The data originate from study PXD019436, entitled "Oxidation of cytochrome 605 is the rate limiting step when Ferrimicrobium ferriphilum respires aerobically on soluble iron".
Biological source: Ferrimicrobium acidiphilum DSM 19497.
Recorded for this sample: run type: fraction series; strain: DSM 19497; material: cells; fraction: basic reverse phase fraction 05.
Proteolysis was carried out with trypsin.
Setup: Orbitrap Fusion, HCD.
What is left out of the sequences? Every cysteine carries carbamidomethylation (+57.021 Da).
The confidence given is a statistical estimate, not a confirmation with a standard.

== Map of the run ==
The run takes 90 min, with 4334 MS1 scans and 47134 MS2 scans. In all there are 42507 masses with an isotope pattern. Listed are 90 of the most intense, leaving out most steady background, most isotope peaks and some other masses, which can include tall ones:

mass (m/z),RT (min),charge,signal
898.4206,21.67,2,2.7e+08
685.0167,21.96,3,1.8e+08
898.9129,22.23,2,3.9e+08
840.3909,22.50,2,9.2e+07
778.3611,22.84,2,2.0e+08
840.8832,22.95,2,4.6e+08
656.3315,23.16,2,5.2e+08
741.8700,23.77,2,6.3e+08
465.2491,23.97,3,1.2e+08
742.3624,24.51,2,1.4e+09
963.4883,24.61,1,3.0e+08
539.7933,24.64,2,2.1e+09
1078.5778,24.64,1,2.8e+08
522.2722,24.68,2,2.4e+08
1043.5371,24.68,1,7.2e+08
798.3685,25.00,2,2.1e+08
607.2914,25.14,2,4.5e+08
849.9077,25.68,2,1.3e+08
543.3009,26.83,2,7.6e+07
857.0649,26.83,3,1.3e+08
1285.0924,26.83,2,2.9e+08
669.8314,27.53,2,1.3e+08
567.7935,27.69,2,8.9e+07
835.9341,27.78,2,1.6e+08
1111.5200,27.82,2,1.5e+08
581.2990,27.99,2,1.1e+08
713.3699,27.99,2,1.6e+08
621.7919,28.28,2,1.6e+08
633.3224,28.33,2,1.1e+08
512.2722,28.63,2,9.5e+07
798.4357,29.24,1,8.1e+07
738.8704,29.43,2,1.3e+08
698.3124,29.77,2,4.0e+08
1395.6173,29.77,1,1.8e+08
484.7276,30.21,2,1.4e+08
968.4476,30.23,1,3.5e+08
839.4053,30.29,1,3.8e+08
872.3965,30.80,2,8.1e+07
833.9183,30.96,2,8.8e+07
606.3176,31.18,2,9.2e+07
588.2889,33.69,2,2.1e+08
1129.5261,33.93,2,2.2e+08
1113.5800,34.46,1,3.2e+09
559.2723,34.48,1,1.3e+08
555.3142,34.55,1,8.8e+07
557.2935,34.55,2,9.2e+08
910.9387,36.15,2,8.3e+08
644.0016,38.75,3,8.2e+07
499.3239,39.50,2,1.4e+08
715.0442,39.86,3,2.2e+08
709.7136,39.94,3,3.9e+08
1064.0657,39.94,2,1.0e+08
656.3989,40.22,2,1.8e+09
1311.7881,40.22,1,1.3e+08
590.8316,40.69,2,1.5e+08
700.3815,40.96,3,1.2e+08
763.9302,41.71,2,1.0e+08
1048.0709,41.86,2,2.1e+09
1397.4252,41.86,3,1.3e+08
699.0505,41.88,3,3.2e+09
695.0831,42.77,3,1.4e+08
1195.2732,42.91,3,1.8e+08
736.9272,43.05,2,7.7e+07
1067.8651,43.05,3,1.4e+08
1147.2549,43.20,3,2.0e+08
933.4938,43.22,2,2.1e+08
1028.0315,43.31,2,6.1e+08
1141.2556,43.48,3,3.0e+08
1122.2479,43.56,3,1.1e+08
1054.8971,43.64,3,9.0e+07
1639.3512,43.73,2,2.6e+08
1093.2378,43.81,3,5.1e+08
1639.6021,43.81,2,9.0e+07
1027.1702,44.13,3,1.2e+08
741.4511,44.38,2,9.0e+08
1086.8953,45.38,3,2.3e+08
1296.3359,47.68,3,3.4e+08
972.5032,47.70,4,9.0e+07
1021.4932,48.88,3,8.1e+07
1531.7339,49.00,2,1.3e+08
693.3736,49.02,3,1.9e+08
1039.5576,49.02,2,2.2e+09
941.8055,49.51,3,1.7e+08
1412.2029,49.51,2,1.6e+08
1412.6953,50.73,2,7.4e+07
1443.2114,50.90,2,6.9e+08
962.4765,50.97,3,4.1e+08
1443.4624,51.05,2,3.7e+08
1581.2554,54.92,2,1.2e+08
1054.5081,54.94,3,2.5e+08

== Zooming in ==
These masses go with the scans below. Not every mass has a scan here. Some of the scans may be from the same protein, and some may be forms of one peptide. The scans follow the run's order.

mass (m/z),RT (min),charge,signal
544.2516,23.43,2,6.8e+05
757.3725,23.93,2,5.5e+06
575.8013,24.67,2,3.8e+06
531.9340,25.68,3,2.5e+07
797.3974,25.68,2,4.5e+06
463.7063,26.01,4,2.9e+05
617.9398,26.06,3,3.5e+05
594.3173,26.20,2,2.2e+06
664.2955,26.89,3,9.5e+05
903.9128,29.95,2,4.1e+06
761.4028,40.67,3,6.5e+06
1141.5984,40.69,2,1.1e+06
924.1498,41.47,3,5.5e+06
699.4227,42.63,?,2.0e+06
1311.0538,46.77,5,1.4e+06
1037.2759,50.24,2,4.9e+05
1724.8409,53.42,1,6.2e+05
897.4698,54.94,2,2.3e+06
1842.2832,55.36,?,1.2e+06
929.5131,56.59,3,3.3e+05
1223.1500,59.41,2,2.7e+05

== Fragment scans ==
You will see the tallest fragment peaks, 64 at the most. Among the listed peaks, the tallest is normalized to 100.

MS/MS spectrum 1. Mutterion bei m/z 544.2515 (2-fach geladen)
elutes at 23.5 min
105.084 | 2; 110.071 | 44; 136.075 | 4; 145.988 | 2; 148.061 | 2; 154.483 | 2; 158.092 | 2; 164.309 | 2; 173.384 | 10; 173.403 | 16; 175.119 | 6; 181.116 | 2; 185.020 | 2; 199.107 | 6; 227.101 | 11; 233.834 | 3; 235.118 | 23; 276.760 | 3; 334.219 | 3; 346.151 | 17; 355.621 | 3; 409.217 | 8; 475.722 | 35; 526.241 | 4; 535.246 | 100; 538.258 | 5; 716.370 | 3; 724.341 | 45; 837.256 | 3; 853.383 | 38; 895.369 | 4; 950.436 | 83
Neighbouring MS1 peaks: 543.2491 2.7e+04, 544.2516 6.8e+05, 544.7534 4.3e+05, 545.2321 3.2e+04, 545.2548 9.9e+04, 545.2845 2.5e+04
Matches:
1. HPEWEAYR (prob. 0.99)
Matched peaks: precursor-H2O++ at 535.246 | y7+ at 950.436 | y5+ at 724.341 | imm H at 110.071 | y6+ at 853.383 | y7++ at 475.722 | b2+ at 235.118 | b3-H2O+ at 346.151 | int PE at 227.101 | y3+ at 409.217 | y1+ at 175.119 | int PE-CO at 199.107 | y4+ at 538.258 | imm Y at 136.075 | b7-H2O+ at 895.369 | y1-NH3+ at 158.092

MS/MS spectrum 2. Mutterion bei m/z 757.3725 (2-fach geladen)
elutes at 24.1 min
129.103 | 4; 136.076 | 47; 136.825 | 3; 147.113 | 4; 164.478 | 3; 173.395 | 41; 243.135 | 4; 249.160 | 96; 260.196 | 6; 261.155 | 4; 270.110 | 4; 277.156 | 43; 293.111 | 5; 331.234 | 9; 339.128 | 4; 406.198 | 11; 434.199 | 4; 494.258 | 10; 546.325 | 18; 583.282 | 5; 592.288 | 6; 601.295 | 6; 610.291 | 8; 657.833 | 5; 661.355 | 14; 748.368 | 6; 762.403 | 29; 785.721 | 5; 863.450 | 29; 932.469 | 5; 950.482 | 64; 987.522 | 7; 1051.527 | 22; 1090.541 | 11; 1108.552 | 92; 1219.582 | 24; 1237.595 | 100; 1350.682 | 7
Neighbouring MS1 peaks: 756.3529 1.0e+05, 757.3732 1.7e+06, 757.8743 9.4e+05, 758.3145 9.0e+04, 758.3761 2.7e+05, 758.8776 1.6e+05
Matches:
1. YLEGTSTTDSQALK (prob. 0.99)
Matched peaks: y12+ at 1237.595 | a2+ at 249.160 | y11+ at 1108.552 | y9+ at 950.482 | imm Y at 136.076 | b2+ at 277.156 | y7+ at 762.403 | y8+ at 863.450 | y12-H2O+ at 1219.582 | y10+ at 1051.527 | y5+ at 546.325 | y6+ at 661.355 | b3+ at 406.198 | y11-H2O+ at 1090.541 | y3+ at 331.234 | y12-H2O++ at 610.291 | y13+ at 1350.682 | y2+ at 260.196 | precursor-H2O++ at 748.368 | y9-H2O+ at 932.469 | int LE at 243.135 | y1-H2O+ at 129.103 | y1+ at 147.113

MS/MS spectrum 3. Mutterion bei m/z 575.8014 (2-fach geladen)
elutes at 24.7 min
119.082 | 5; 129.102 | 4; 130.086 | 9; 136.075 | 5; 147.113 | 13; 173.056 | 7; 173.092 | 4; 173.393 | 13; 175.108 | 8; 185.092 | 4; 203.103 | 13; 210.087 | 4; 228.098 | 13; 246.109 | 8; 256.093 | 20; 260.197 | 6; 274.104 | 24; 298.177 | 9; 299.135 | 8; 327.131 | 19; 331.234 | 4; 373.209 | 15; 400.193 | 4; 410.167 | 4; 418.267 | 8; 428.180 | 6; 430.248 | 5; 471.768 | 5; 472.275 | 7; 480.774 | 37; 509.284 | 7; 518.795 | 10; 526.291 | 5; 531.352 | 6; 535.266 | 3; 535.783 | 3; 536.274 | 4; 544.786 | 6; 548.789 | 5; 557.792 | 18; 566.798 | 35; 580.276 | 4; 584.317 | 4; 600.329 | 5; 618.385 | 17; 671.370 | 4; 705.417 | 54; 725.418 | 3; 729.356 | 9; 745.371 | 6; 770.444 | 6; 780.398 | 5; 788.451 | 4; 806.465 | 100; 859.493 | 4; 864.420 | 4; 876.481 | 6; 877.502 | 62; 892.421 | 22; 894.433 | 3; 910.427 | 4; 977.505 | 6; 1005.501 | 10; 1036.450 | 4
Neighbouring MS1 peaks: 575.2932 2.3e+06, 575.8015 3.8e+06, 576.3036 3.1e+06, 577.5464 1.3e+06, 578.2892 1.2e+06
Matches:
1. DGTATSSLSAIK (prob. 0.99)
Matched peaks: y8+ at 806.465 | y9+ at 877.502 | y7+ at 705.417 | y10-H2O++ at 480.774 | precursor-H2O++ at 566.798 | b3+ at 274.104 | b3-H2O+ at 256.093 | b4-H2O+ at 327.131 | y6+ at 618.385 | y1+ at 147.113 | y1-NH3+ at 130.086 | y4+ at 418.267 | a3+ at 246.109 | b2+ at 173.056 | y11-H2O++ at 509.284 | b5-H2O+ at 428.180 | y2+ at 260.197 | y5+ at 531.352 | y9-H2O++ at 430.248 | y9-H2O+ at 859.493 | y3+ at 331.234 | y1-H2O+ at 129.102 | int TA at 173.092 | y8-H2O+ at 788.451

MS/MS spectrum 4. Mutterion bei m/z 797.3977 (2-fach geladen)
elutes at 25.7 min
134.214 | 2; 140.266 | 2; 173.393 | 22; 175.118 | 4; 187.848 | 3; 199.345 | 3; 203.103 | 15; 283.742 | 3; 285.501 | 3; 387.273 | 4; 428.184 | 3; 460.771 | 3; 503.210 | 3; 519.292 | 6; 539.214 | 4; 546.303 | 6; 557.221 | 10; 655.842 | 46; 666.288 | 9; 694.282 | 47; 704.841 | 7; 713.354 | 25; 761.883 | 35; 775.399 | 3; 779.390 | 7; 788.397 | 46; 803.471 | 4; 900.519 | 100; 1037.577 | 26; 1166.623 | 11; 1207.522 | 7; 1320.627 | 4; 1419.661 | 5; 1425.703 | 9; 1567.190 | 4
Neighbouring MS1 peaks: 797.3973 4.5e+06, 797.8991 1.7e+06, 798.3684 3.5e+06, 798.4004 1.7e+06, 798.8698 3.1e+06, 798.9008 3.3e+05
Matches:
1. APDGSEHPSSLELVR (prob. 0.99)
Matched peaks: y8+ at 900.519 | b7+ at 694.282 | precursor-H2O++ at 788.397 | y12++ at 655.842 | y14++ at 761.883 | y9+ at 1037.577 | y13++ at 713.354 | y10+ at 1166.623 | b6+ at 557.221 | a7+ at 666.288 | y13+ at 1425.703 | y13-NH3++ at 704.841 | b12+ at 1207.522 | y9++ at 519.292 | y7+ at 803.471 | y1+ at 175.118 | y3+ at 387.273 | b6-H2O+ at 539.214 | b5+ at 428.184

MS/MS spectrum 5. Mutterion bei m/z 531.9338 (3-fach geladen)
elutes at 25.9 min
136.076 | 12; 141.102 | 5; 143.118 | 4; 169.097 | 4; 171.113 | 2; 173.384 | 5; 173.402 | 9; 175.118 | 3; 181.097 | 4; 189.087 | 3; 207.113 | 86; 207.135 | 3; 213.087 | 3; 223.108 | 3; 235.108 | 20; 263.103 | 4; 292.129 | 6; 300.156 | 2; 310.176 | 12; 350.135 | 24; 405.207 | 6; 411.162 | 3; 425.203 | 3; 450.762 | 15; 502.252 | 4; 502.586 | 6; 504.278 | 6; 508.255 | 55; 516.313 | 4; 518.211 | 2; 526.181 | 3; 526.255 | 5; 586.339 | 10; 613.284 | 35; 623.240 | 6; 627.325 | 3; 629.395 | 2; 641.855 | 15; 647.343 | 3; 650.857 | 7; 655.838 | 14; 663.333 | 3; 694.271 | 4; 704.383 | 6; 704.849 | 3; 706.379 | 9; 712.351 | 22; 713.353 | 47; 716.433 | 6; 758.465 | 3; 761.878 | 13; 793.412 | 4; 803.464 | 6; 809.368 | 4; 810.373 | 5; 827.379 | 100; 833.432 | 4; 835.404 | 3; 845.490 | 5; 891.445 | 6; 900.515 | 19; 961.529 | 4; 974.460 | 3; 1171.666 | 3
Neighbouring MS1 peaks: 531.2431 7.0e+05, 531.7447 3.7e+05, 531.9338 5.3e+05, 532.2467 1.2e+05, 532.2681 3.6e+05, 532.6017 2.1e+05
The same neutral mass as scan 4, in a different charge state and at about the same time. The peaks in common include scan 4's b7+, y1+, y7+, y8+, y12++, y13++ and y14++.
Matches:
1. APDGSEHPSSLELVR (prob. 0.99)
Matched peaks: y14+++ at 508.255 | y13++ at 713.353 | y8+ at 900.515 | y8++ at 450.762 | y12++ at 655.838 | y14++ at 761.878 | y7+ at 803.464 | int PDGSEH at 623.240 | y6+ at 716.433 | a2+ at 141.102 | precursor-NH3+++ at 526.255 | b7+ at 694.271 | b2+ at 169.097 | y4+ at 516.313 | y13-NH3++ at 704.849 | y11++ at 627.325 | y1+ at 175.118 | int GSEH at 411.162 | y5+ at 629.395

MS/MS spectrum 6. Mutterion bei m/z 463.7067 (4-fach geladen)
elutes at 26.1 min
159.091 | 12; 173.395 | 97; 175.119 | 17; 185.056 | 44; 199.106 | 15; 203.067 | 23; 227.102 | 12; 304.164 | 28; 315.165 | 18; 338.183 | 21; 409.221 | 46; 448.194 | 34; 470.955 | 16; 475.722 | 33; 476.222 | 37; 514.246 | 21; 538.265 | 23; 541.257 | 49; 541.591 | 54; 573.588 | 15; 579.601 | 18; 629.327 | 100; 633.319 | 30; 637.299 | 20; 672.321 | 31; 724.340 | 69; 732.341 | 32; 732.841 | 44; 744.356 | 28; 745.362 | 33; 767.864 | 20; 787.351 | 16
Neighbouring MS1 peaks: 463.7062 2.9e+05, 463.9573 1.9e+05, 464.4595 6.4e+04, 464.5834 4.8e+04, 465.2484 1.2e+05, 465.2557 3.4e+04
Relative to scan 1, this peptide measures about 764.31 Da heavier. The peaks in common include that scan's y1+, y3+, y4+, y5+ and y7++.
Matches:
1. DDSAGYRHPEWEAYR (prob. 0.99)
Matched peaks: y5+ at 724.340 | y13+++ 13C at 541.591 | y13+++ at 541.257 | y3+ at 409.221 | y11++ 13C at 732.841 | y7++ 13C at 476.222 | y7++ at 475.722 | y11++ at 732.341 | a2+ at 203.067 | y4+ at 538.265 | y2+ at 338.183 | y12++ at 767.864 | y14+++ at 579.601 | y1+ at 175.119 | imm W at 159.091

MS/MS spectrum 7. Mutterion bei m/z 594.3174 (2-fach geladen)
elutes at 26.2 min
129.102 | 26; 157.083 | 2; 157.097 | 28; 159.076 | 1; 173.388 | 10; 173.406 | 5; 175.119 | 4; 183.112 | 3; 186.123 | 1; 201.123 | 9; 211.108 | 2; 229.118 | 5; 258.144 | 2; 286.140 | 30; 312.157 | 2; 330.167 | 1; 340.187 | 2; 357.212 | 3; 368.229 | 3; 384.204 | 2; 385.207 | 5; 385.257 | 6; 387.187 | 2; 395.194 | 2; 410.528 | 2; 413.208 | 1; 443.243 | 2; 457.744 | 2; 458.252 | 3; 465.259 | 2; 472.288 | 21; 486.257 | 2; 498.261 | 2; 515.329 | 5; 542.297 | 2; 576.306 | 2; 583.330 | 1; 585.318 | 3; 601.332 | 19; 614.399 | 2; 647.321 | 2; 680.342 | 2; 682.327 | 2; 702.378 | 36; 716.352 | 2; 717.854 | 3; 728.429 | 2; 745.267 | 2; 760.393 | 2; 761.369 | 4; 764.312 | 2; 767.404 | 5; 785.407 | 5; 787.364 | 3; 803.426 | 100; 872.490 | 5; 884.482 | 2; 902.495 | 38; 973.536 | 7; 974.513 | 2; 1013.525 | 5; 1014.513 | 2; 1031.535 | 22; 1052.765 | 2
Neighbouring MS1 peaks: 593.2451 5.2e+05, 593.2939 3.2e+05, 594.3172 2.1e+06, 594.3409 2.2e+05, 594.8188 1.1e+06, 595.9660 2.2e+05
Matches:
1. GVEVTTESPLR (prob. 0.99)
Matched peaks: y7+ at 803.426 | y8+ at 902.495 | y6+ at 702.378 | b3+ at 286.140 | b2+ at 157.097 | a2+ at 129.102 | y9+ at 1031.535 | y4+ at 472.288 | y5+ at 601.332 | int VT at 201.123 | y3+ at 385.257 | b10+ at 1013.525 | int VE at 229.118 | b4+ at 385.207 | y7-H2O+ at 785.407 | y1+ at 175.119 | precursor-H2O++ at 585.318 | y3-NH3+ at 368.229 | a4+ at 357.212 | int VT-H2O at 183.112 | b5+ at 486.257 | y9-NH3+ at 1014.513 | a3+ at 258.144 | int VE-H2O at 211.108 | y8-H2O+ at 884.482 | y8-NH3++ at 443.243 | int EVT-H2O at 312.157 | b7+ at 716.352 | int EVT at 330.167

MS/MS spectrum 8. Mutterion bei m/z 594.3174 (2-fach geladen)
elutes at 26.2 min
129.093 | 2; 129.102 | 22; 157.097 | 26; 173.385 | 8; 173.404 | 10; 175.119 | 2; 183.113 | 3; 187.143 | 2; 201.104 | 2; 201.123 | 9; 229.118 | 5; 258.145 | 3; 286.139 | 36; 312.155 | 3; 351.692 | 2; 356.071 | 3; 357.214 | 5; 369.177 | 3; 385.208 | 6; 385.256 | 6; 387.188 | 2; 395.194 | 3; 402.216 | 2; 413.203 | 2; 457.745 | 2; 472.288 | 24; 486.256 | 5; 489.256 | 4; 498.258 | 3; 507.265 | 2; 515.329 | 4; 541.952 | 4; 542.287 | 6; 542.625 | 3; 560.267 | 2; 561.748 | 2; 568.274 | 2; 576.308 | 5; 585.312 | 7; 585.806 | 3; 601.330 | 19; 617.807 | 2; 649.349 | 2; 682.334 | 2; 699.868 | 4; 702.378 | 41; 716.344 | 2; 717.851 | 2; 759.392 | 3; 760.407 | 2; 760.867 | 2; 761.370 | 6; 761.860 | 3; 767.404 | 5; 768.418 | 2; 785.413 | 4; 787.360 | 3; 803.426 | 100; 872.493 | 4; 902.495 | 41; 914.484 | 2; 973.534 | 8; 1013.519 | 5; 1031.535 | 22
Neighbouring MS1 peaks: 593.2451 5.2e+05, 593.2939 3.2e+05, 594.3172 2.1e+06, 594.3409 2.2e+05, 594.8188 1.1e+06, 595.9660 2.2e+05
Same precursor as scan 7 and at about the same time. Recurring here: scan 7's y1+, y3+, y4+, y5+, y6+, y7+, y8+ and y9+.
Matches:
1. GVEVTTESPLR (prob. 0.99)
Matched peaks: y7+ at 803.426 | y6+ at 702.378 | y8+ at 902.495 | b3+ at 286.139 | b2+ at 157.097 | y4+ at 472.288 | a2+ at 129.102 | y9+ at 1031.535 | y5+ at 601.330 | int VT at 201.123 | precursor-H2O++ at 585.312 | b4+ at 385.208 | y3+ at 385.256 | b10+ at 1013.519 | b5+ at 486.256 | a4+ at 357.214 | int VE at 229.118 | y7-H2O+ at 785.413 | precursor-NH3++ at 585.806 | a3+ at 258.145 | int VT-H2O at 183.113 | b7+ at 716.344 | y1+ at 175.119 | y6++ at 351.692 | y7++ at 402.216 | y9-H2O++ at 507.265

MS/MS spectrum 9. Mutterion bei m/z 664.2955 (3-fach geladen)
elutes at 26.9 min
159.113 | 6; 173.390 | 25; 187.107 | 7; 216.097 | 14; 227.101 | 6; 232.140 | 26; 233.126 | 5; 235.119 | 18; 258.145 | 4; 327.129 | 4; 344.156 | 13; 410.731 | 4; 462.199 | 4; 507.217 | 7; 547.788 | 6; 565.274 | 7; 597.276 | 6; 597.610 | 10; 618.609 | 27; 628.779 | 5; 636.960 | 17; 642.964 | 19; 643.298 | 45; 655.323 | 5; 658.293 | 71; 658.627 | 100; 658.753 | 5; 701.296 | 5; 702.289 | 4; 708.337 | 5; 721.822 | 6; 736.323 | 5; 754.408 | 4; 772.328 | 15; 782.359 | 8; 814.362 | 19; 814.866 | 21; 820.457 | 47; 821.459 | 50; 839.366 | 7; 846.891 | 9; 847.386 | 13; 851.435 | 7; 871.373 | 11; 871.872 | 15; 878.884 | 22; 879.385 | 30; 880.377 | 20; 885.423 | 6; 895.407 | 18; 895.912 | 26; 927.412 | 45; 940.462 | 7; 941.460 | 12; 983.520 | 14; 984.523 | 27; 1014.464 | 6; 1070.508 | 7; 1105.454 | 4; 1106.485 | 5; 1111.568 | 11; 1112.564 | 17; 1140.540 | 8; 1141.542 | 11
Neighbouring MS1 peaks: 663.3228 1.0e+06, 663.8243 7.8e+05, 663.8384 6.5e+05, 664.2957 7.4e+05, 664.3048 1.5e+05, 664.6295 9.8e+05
Matches:
1. HPEWEAYRADM(ox)ELDGR (prob. 0.90)
Matched peaks: precursor-NH3+++ at 658.627 | precursor-H2O+++ at 658.293 | y15++ at 927.412 | y14++ 13C at 879.385 | y15+++ at 618.609 | y15-CH4SO++ 13C at 895.912 | y2+ at 232.140 | y14++ at 878.884 | y13++ 13C at 814.866 | b14++ at 880.377 | precursor-CH4SO+++ at 642.964 | y13++ at 814.362 | y15-CH4SO++ at 895.407 | b2+ at 235.119 | b14-H2O++ 13C at 871.872 | b14-H2O++ at 871.373 | y13-CH4SO++ at 782.359 | y6+ at 736.323

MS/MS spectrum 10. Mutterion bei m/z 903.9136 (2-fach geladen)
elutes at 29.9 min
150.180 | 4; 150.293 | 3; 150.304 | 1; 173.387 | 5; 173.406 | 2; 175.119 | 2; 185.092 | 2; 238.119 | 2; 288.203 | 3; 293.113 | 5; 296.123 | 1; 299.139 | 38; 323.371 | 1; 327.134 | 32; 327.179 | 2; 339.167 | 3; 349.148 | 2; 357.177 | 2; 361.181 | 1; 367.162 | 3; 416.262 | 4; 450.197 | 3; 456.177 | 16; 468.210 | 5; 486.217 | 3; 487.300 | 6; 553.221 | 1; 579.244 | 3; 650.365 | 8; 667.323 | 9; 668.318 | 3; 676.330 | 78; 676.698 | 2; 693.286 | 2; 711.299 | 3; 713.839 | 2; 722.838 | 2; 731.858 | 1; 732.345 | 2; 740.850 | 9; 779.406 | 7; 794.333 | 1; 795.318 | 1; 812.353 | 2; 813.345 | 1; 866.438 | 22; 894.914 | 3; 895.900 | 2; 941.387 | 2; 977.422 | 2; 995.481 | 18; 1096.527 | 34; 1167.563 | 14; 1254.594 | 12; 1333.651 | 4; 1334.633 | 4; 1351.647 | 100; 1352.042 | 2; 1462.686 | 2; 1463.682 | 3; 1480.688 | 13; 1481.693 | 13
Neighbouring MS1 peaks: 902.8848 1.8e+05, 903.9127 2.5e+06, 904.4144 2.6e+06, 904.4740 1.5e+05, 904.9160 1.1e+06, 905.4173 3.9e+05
Matches:
1. YYEPSATESEYAQLR (prob. 0.99)
Matched peaks: y12+ at 1351.647 | y12++ at 676.330 | a2+ at 299.139 | y9+ at 1096.527 | b2+ at 327.134 | y7+ at 866.438 | y8+ at 995.481 | b3+ at 456.177 | y10+ at 1167.563 | y13+ 13C at 1481.693 | y13+ at 1480.688 | y11+ at 1254.594 | y12-H2O++ at 667.323 | y13++ at 740.850 | y5+ at 650.365 | y6+ at 779.406 | y4+ at 487.300 | int YE at 293.113 | y12-NH3+ at 1334.633 | y3+ at 416.262 | y12-H2O+ at 1333.651 | y2+ at 288.203 | int PSATE at 486.217 | y13-NH3+ at 1463.682 | precursor-H2O++ at 894.914 | b6+ at 711.299 | int PS at 185.092 | b8+ at 941.387 | y13-H2O+ at 1462.686 | y1+ at 175.119 | int PSAT at 357.177 | y13-NH3++ at 732.345 | b7+ at 812.353 | b6-H2O+ at 693.286 | b7-H2O+ at 794.333

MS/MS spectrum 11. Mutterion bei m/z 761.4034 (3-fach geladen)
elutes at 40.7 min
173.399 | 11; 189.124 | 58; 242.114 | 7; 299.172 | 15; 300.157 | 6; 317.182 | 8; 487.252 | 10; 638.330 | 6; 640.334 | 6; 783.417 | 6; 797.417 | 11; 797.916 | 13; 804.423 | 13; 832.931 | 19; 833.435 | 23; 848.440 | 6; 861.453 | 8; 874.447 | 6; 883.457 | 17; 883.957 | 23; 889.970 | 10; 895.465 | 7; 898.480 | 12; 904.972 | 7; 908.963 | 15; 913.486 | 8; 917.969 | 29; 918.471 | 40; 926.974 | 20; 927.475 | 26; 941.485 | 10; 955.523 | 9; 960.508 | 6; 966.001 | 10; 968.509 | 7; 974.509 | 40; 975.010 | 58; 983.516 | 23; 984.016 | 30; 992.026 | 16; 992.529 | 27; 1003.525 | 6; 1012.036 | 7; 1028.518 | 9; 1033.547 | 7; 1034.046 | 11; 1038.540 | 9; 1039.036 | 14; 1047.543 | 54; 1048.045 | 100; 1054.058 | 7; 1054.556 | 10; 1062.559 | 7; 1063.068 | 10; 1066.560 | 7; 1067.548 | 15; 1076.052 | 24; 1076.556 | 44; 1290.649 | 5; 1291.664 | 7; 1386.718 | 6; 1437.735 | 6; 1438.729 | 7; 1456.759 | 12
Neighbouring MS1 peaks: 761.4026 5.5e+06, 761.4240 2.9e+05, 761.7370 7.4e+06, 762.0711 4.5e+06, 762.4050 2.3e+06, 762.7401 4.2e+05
Matches:
1. ASTNLAVFHSPFLAHATSLQGL (prob. 0.99)
Matched peaks: b20++ 13C at 1048.045 | b19-NH3++ at 975.010 | y2+ at 189.124 | b20++ at 1047.543 | b21++ 13C at 1076.556 | b19-H2O++ at 974.509 | b18-H2O++ 13C at 918.471 | b19++ 13C at 984.016 | b18-H2O++ at 917.969 | b18++ 13C at 927.475 | b21++ at 1076.052 | b17++ 13C at 883.957 | b19++ at 983.516 | b16++ 13C at 833.435 | b18++ at 926.974 | b16++ at 832.931 | b17++ at 883.457 | b21-NH3++ at 1067.548 | y3-H2O+ at 299.172 | b20-NH3++ at 1039.036 | b15++ 13C at 797.916 | b8+ at 804.423 | b14+ at 1456.759 | y17++ at 898.480 | b15++ at 797.417 | y20-NH3++ 13C at 1054.556 | b5+ at 487.252 | b9+ at 941.485 | y20++ 13C at 1063.068 | y17-NH3++ at 889.970 | b10+ at 1028.518 | b20-H2O++ at 1038.540 | y3+ at 317.182 | a9+ at 913.486 | b3-H2O+ at 242.114 | y19++ at 1012.036 | y20-NH3++ at 1054.058 | y20++ at 1062.559 | b7-NH3+ at 640.334 | y19-NH3++ at 1003.525 | y3-NH3+ at 300.157 | b17-H2O++ at 874.447

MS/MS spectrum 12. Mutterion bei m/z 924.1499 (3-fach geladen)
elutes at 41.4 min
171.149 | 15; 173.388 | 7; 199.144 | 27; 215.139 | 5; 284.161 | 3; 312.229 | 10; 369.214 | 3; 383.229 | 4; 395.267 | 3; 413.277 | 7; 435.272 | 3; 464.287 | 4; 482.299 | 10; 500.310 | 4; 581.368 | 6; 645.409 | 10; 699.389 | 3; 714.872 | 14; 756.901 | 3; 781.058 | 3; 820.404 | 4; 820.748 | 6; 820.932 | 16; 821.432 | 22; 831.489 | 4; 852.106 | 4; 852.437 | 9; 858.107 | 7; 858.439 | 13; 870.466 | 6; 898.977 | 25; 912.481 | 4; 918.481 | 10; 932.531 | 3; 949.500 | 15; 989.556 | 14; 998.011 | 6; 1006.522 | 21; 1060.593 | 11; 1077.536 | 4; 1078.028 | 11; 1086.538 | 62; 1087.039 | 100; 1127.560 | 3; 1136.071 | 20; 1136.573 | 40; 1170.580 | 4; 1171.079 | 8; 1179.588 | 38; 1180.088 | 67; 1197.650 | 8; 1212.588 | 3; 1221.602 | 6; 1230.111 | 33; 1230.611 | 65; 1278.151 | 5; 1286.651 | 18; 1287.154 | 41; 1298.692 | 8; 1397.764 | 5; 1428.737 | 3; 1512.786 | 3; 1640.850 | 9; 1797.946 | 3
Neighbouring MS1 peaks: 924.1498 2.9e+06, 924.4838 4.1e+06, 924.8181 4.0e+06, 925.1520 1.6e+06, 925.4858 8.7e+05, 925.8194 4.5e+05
Matches:
1. VVLTSVCNTGVGADVTHAGTWPIFLR (prob. 0.99)
Matched peaks: y20++ 13C at 1087.039 | y22++ 13C at 1180.088 | y23++ 13C at 1230.611 | y20++ at 1086.538 | y24++ 13C at 1287.154 | y21++ 13C at 1136.573 | y22++ at 1179.588 | y23++ at 1230.111 | b2+ at 199.144 | y17++ at 898.977 | y15++ 13C at 821.432 | y19++ at 1006.522 | y21++ at 1136.071 | y24++ at 1286.651 | y15++ at 820.932 | a2+ at 171.149 | y18++ at 949.500 | y8+ at 989.556 | y24+++ 13C at 858.439 | y20-NH3++ at 1078.028 | y9+ at 1060.593 | b3+ at 312.229 | precursor-NH3+++ at 918.481 | y5+ at 645.409 | b5-H2O+ at 482.299 | y15+ at 1640.850 | y22-NH3++ at 1171.079 | y10+ at 1197.650 | y11+ at 1298.692 | b4+ at 413.277 | y24+++ at 858.107 | b6-H2O+ at 581.368 | y16++ at 870.466 | y23-NH3++ at 1221.602 | y19-NH3++ at 998.011 | y24-NH3++ at 1278.151 | y12+ at 1397.764 | int LT at 215.139 | y20-H2O++ at 1077.536 | b5+ at 500.310 | y23+++ at 820.404 | y6+ at 831.489 | b12-NH3+ at 1170.580 | y13++ at 756.901 | y21-NH3++ at 1127.560 | y13+ at 1512.786 | y12++ at 699.389 | y3+ at 435.272 | y7+ at 932.531 | b4-H2O+ at 395.267

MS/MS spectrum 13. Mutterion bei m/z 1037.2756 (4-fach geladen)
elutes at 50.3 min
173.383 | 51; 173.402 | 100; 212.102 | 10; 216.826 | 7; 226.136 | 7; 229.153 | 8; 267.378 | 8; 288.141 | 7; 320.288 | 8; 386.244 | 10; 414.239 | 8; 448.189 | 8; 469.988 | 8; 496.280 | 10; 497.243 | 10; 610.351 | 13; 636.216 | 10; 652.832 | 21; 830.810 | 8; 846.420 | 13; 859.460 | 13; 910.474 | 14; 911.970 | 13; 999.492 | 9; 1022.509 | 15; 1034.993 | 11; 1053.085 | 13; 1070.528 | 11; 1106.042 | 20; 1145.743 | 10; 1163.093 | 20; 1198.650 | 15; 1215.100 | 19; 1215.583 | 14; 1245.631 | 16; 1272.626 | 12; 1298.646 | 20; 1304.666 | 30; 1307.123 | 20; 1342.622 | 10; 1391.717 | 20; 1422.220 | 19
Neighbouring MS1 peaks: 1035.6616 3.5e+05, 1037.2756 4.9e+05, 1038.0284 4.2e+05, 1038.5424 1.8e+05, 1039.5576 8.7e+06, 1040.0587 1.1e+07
Matches:
1. VSNLPVN(deam)GQPSATVWSALLAAAAQHQ(deam)LDPNAYSYIYVSK (prob. 0.35)
2. VSNLPVN(deam)GQPSATVWSALLAAAAQ(deam)HQLDPNAYSYIYVSK (prob. 0.30)
3. VSNLPVNGQ(deam)PSATVWSALLAAAAQHQ(deam)LDPNAYSYIYVSK (prob. 0.05)
4. VSNLPVNGQ(deam)PSATVWSALLAAAAQ(deam)HQLDPNAYSYIYVSK (prob. 0.05)
These differ only in where the modification sits.
Matched peaks (top candidate): y11+ at 1304.666 | y11++ at 652.832 | y20++ at 1106.042 | b26-H2O++ at 1298.646 | y23-H2O++ at 1245.631 | y8+ at 1022.509 | b9+ at 910.474 | y7+ at 859.460 | b6+ at 610.351 | y19++ at 1070.528 | y18++ at 1034.993 | y4+ at 496.280 | a4+ at 386.244 | y17++ at 999.492 | b4+ at 414.239

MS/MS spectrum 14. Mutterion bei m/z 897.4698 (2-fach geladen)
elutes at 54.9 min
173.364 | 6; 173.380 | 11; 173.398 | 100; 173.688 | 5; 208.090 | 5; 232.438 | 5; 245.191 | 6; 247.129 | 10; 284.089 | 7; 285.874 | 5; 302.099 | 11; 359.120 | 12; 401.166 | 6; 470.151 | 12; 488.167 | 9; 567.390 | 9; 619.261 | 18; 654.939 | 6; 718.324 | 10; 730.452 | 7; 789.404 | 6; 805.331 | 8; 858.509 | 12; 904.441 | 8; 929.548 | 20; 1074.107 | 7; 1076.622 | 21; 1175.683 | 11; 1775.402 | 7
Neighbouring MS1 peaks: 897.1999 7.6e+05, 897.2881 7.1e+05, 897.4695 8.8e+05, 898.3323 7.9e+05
Matches:
1. VLLQLYQAFVEGDADL (prob. 0.90)
Matched peaks: b9+ at 1076.622 | b8+ at 929.548 | y6+ at 619.261 | int GDAD at 359.120 | b7+ at 858.509 | b10+ at 1175.683 | int EGD at 302.099 | y7+ at 718.324 | y2+ at 247.129 | b5+ at 567.390 | b6+ at 730.452 | int EGD-H2O at 284.089 | int VEGD at 401.166

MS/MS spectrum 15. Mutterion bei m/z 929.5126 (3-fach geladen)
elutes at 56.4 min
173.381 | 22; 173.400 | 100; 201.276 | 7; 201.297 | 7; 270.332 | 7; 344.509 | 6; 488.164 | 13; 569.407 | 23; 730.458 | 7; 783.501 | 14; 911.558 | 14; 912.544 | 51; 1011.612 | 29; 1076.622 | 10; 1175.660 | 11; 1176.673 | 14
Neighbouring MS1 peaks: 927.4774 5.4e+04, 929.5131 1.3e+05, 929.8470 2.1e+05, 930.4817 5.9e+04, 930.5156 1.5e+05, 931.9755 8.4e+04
Matches:
1. VLLQLYQAFVEGDADLVEVN(deam)PLIVK (prob. 0.85)
Matched peaks: y8+ at 912.544 | y9+ at 1011.612 | y5+ at 569.407 | y7+ at 783.501 | b9+ at 1076.622 | b6+ at 730.458

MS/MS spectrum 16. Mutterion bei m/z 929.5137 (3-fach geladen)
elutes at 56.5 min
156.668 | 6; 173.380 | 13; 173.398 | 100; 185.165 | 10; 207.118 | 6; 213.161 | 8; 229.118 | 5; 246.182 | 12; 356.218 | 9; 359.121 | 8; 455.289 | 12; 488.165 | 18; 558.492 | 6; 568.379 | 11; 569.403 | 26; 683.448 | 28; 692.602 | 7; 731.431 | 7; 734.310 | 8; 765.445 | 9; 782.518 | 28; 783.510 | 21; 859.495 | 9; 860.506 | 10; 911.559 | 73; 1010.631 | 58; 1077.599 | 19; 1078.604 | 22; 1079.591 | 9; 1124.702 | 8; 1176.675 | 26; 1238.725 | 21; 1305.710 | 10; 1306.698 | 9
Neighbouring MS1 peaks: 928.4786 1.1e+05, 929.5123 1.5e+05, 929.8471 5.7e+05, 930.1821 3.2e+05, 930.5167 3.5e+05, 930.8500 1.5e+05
Matches:
1. VLLQ(deam)LYQAFVEGDADLVEVNPLIVK (prob. 0.95)
Matched peaks: y8+ at 911.559 | y9+ at 1010.631 | y6+ at 683.448 | y7+ at 782.518 | y5+ at 569.403 | b10+ at 1176.675 | b9+ 13C at 1078.604 | y11+ at 1238.725 | b9+ at 1077.599 | b4+ at 455.289 | y2+ at 246.182 | b5+ at 568.379 | b11+ at 1305.710 | a2+ at 185.165 | b7+ at 859.495 | int LLQ(deam) at 356.218 | int GDAD at 359.121 | b2+ at 213.161 | b6+ at 731.431 | int VE at 229.118

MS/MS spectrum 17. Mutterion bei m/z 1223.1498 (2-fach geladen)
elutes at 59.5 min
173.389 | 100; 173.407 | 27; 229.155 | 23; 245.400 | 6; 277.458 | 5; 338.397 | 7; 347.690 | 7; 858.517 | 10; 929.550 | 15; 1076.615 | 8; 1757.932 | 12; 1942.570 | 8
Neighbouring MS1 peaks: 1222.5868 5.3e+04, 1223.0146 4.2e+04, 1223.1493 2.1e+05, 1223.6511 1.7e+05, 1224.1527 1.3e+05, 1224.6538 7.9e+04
Relative to scan 14, this peptide measures about 651.36 Da heavier. Shared peaks include scan 14's b7+, b8+ and b9+.
Matches:
1. VLLQLYQAFVEGDADLVEVNPL (prob. 0.60)
Matched peaks: y2+ at 229.155 | b8+ at 929.550 | b16-H2O+ at 1757.932 | b7+ at 858.517 | b9+ at 1076.615

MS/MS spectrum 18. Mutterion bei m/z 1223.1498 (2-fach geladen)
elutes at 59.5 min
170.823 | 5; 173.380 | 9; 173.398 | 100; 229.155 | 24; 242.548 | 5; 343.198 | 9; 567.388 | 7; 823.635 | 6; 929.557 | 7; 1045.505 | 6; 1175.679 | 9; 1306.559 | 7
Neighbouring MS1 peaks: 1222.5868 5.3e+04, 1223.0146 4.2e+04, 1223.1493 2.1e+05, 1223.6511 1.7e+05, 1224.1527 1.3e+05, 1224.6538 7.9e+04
Against scan 14, this peptide measures about 651.36 Da heavier. Shared peaks include scan 14's b5+, b8+ and b10+.
Matches:
1. VLLQLYQAFVEGDADLVEVNPL (prob. 0.60)
Matched peaks: y2+ at 229.155 | y3+ at 343.198 | b10+ at 1175.679 | b8+ at 929.557 | b5+ at 567.388

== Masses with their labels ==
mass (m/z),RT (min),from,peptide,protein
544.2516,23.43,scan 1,HPEWEAYR,sucC
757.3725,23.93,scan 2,YLEGTSTTDSQALK,DUF5666 domain-containing protein (A0A0D8FUU3)
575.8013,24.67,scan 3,DGTATSSLSAIK,DUF5666 domain-containing protein (A0A0D8FUU3)
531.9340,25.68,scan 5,APDGSEHPSSLELVR,tpl
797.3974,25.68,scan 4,APDGSEHPSSLELVR,tpl
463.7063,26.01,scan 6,DDSAGYRHPEWEAYR,sucC
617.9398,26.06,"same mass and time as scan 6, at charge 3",DDSAGYRHPEWEAYR,sucC
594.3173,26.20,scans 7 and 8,GVEVTTESPLR,pcp4
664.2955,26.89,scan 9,HPEWEAYRADM(ox)ELDGR,sucC
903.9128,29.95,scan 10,YYEPSATESEYAQLR,pcp4
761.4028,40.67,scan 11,ASTNLAVFHSPFLAHATSLQGL,mltG
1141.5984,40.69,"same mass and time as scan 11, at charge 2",ASTNLAVFHSPFLAHATSLQGL,mltG
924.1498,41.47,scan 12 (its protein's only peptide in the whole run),VVLTSVCNTGVGADVTHAGTWPIFLR,"L,D-transpeptidase catalytic domain (A0A0D8FTX7) (rests on one peptide)"
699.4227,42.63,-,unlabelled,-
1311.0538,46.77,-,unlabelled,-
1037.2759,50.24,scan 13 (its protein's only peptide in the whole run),VSNLPVN(deam)GQPSATVWSALLAAAAQHQ(deam)LDPNAYSYIYVSK (only a guess),"L,D-transpeptidase catalytic domain (A0A0D8FTX7), if the peptide is right (rests on one peptide)"
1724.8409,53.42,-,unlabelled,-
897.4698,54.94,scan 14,VLLQLYQAFVEGDADL,sucC
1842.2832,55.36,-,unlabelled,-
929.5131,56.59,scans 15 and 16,VLLQ(deam)LYQAFVEGDADLVEVNPLIVK,sucC
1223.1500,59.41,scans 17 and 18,VLLQLYQAFVEGDADLVEVNPL (uncertain),"sucC, if the peptide is right"

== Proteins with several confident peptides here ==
- Scans 1, 6, 9, 14, 15 and 16: 5 peptides of Succinate--CoA ligase [ADP-forming] subunit beta (sucC, A0A0D8FTE7). These scans cover residues 172-196 and 211-233 of its 383 residues. Scans 17 and 18 may belong here too.
- Scans 2 and 3: 2 peptides of DUF5666 domain-containing protein (FEAC_11710, A0A0D8FUU3). These scans cover residues 99-112 and 247-258 of its 306 residues.
- Scans 7, 8 and 10: 2 peptides of Pseudomonalisin (pcp4, A0A0D8FTV2). These scans cover residues 28-42 and 49-59 of its 483 residues.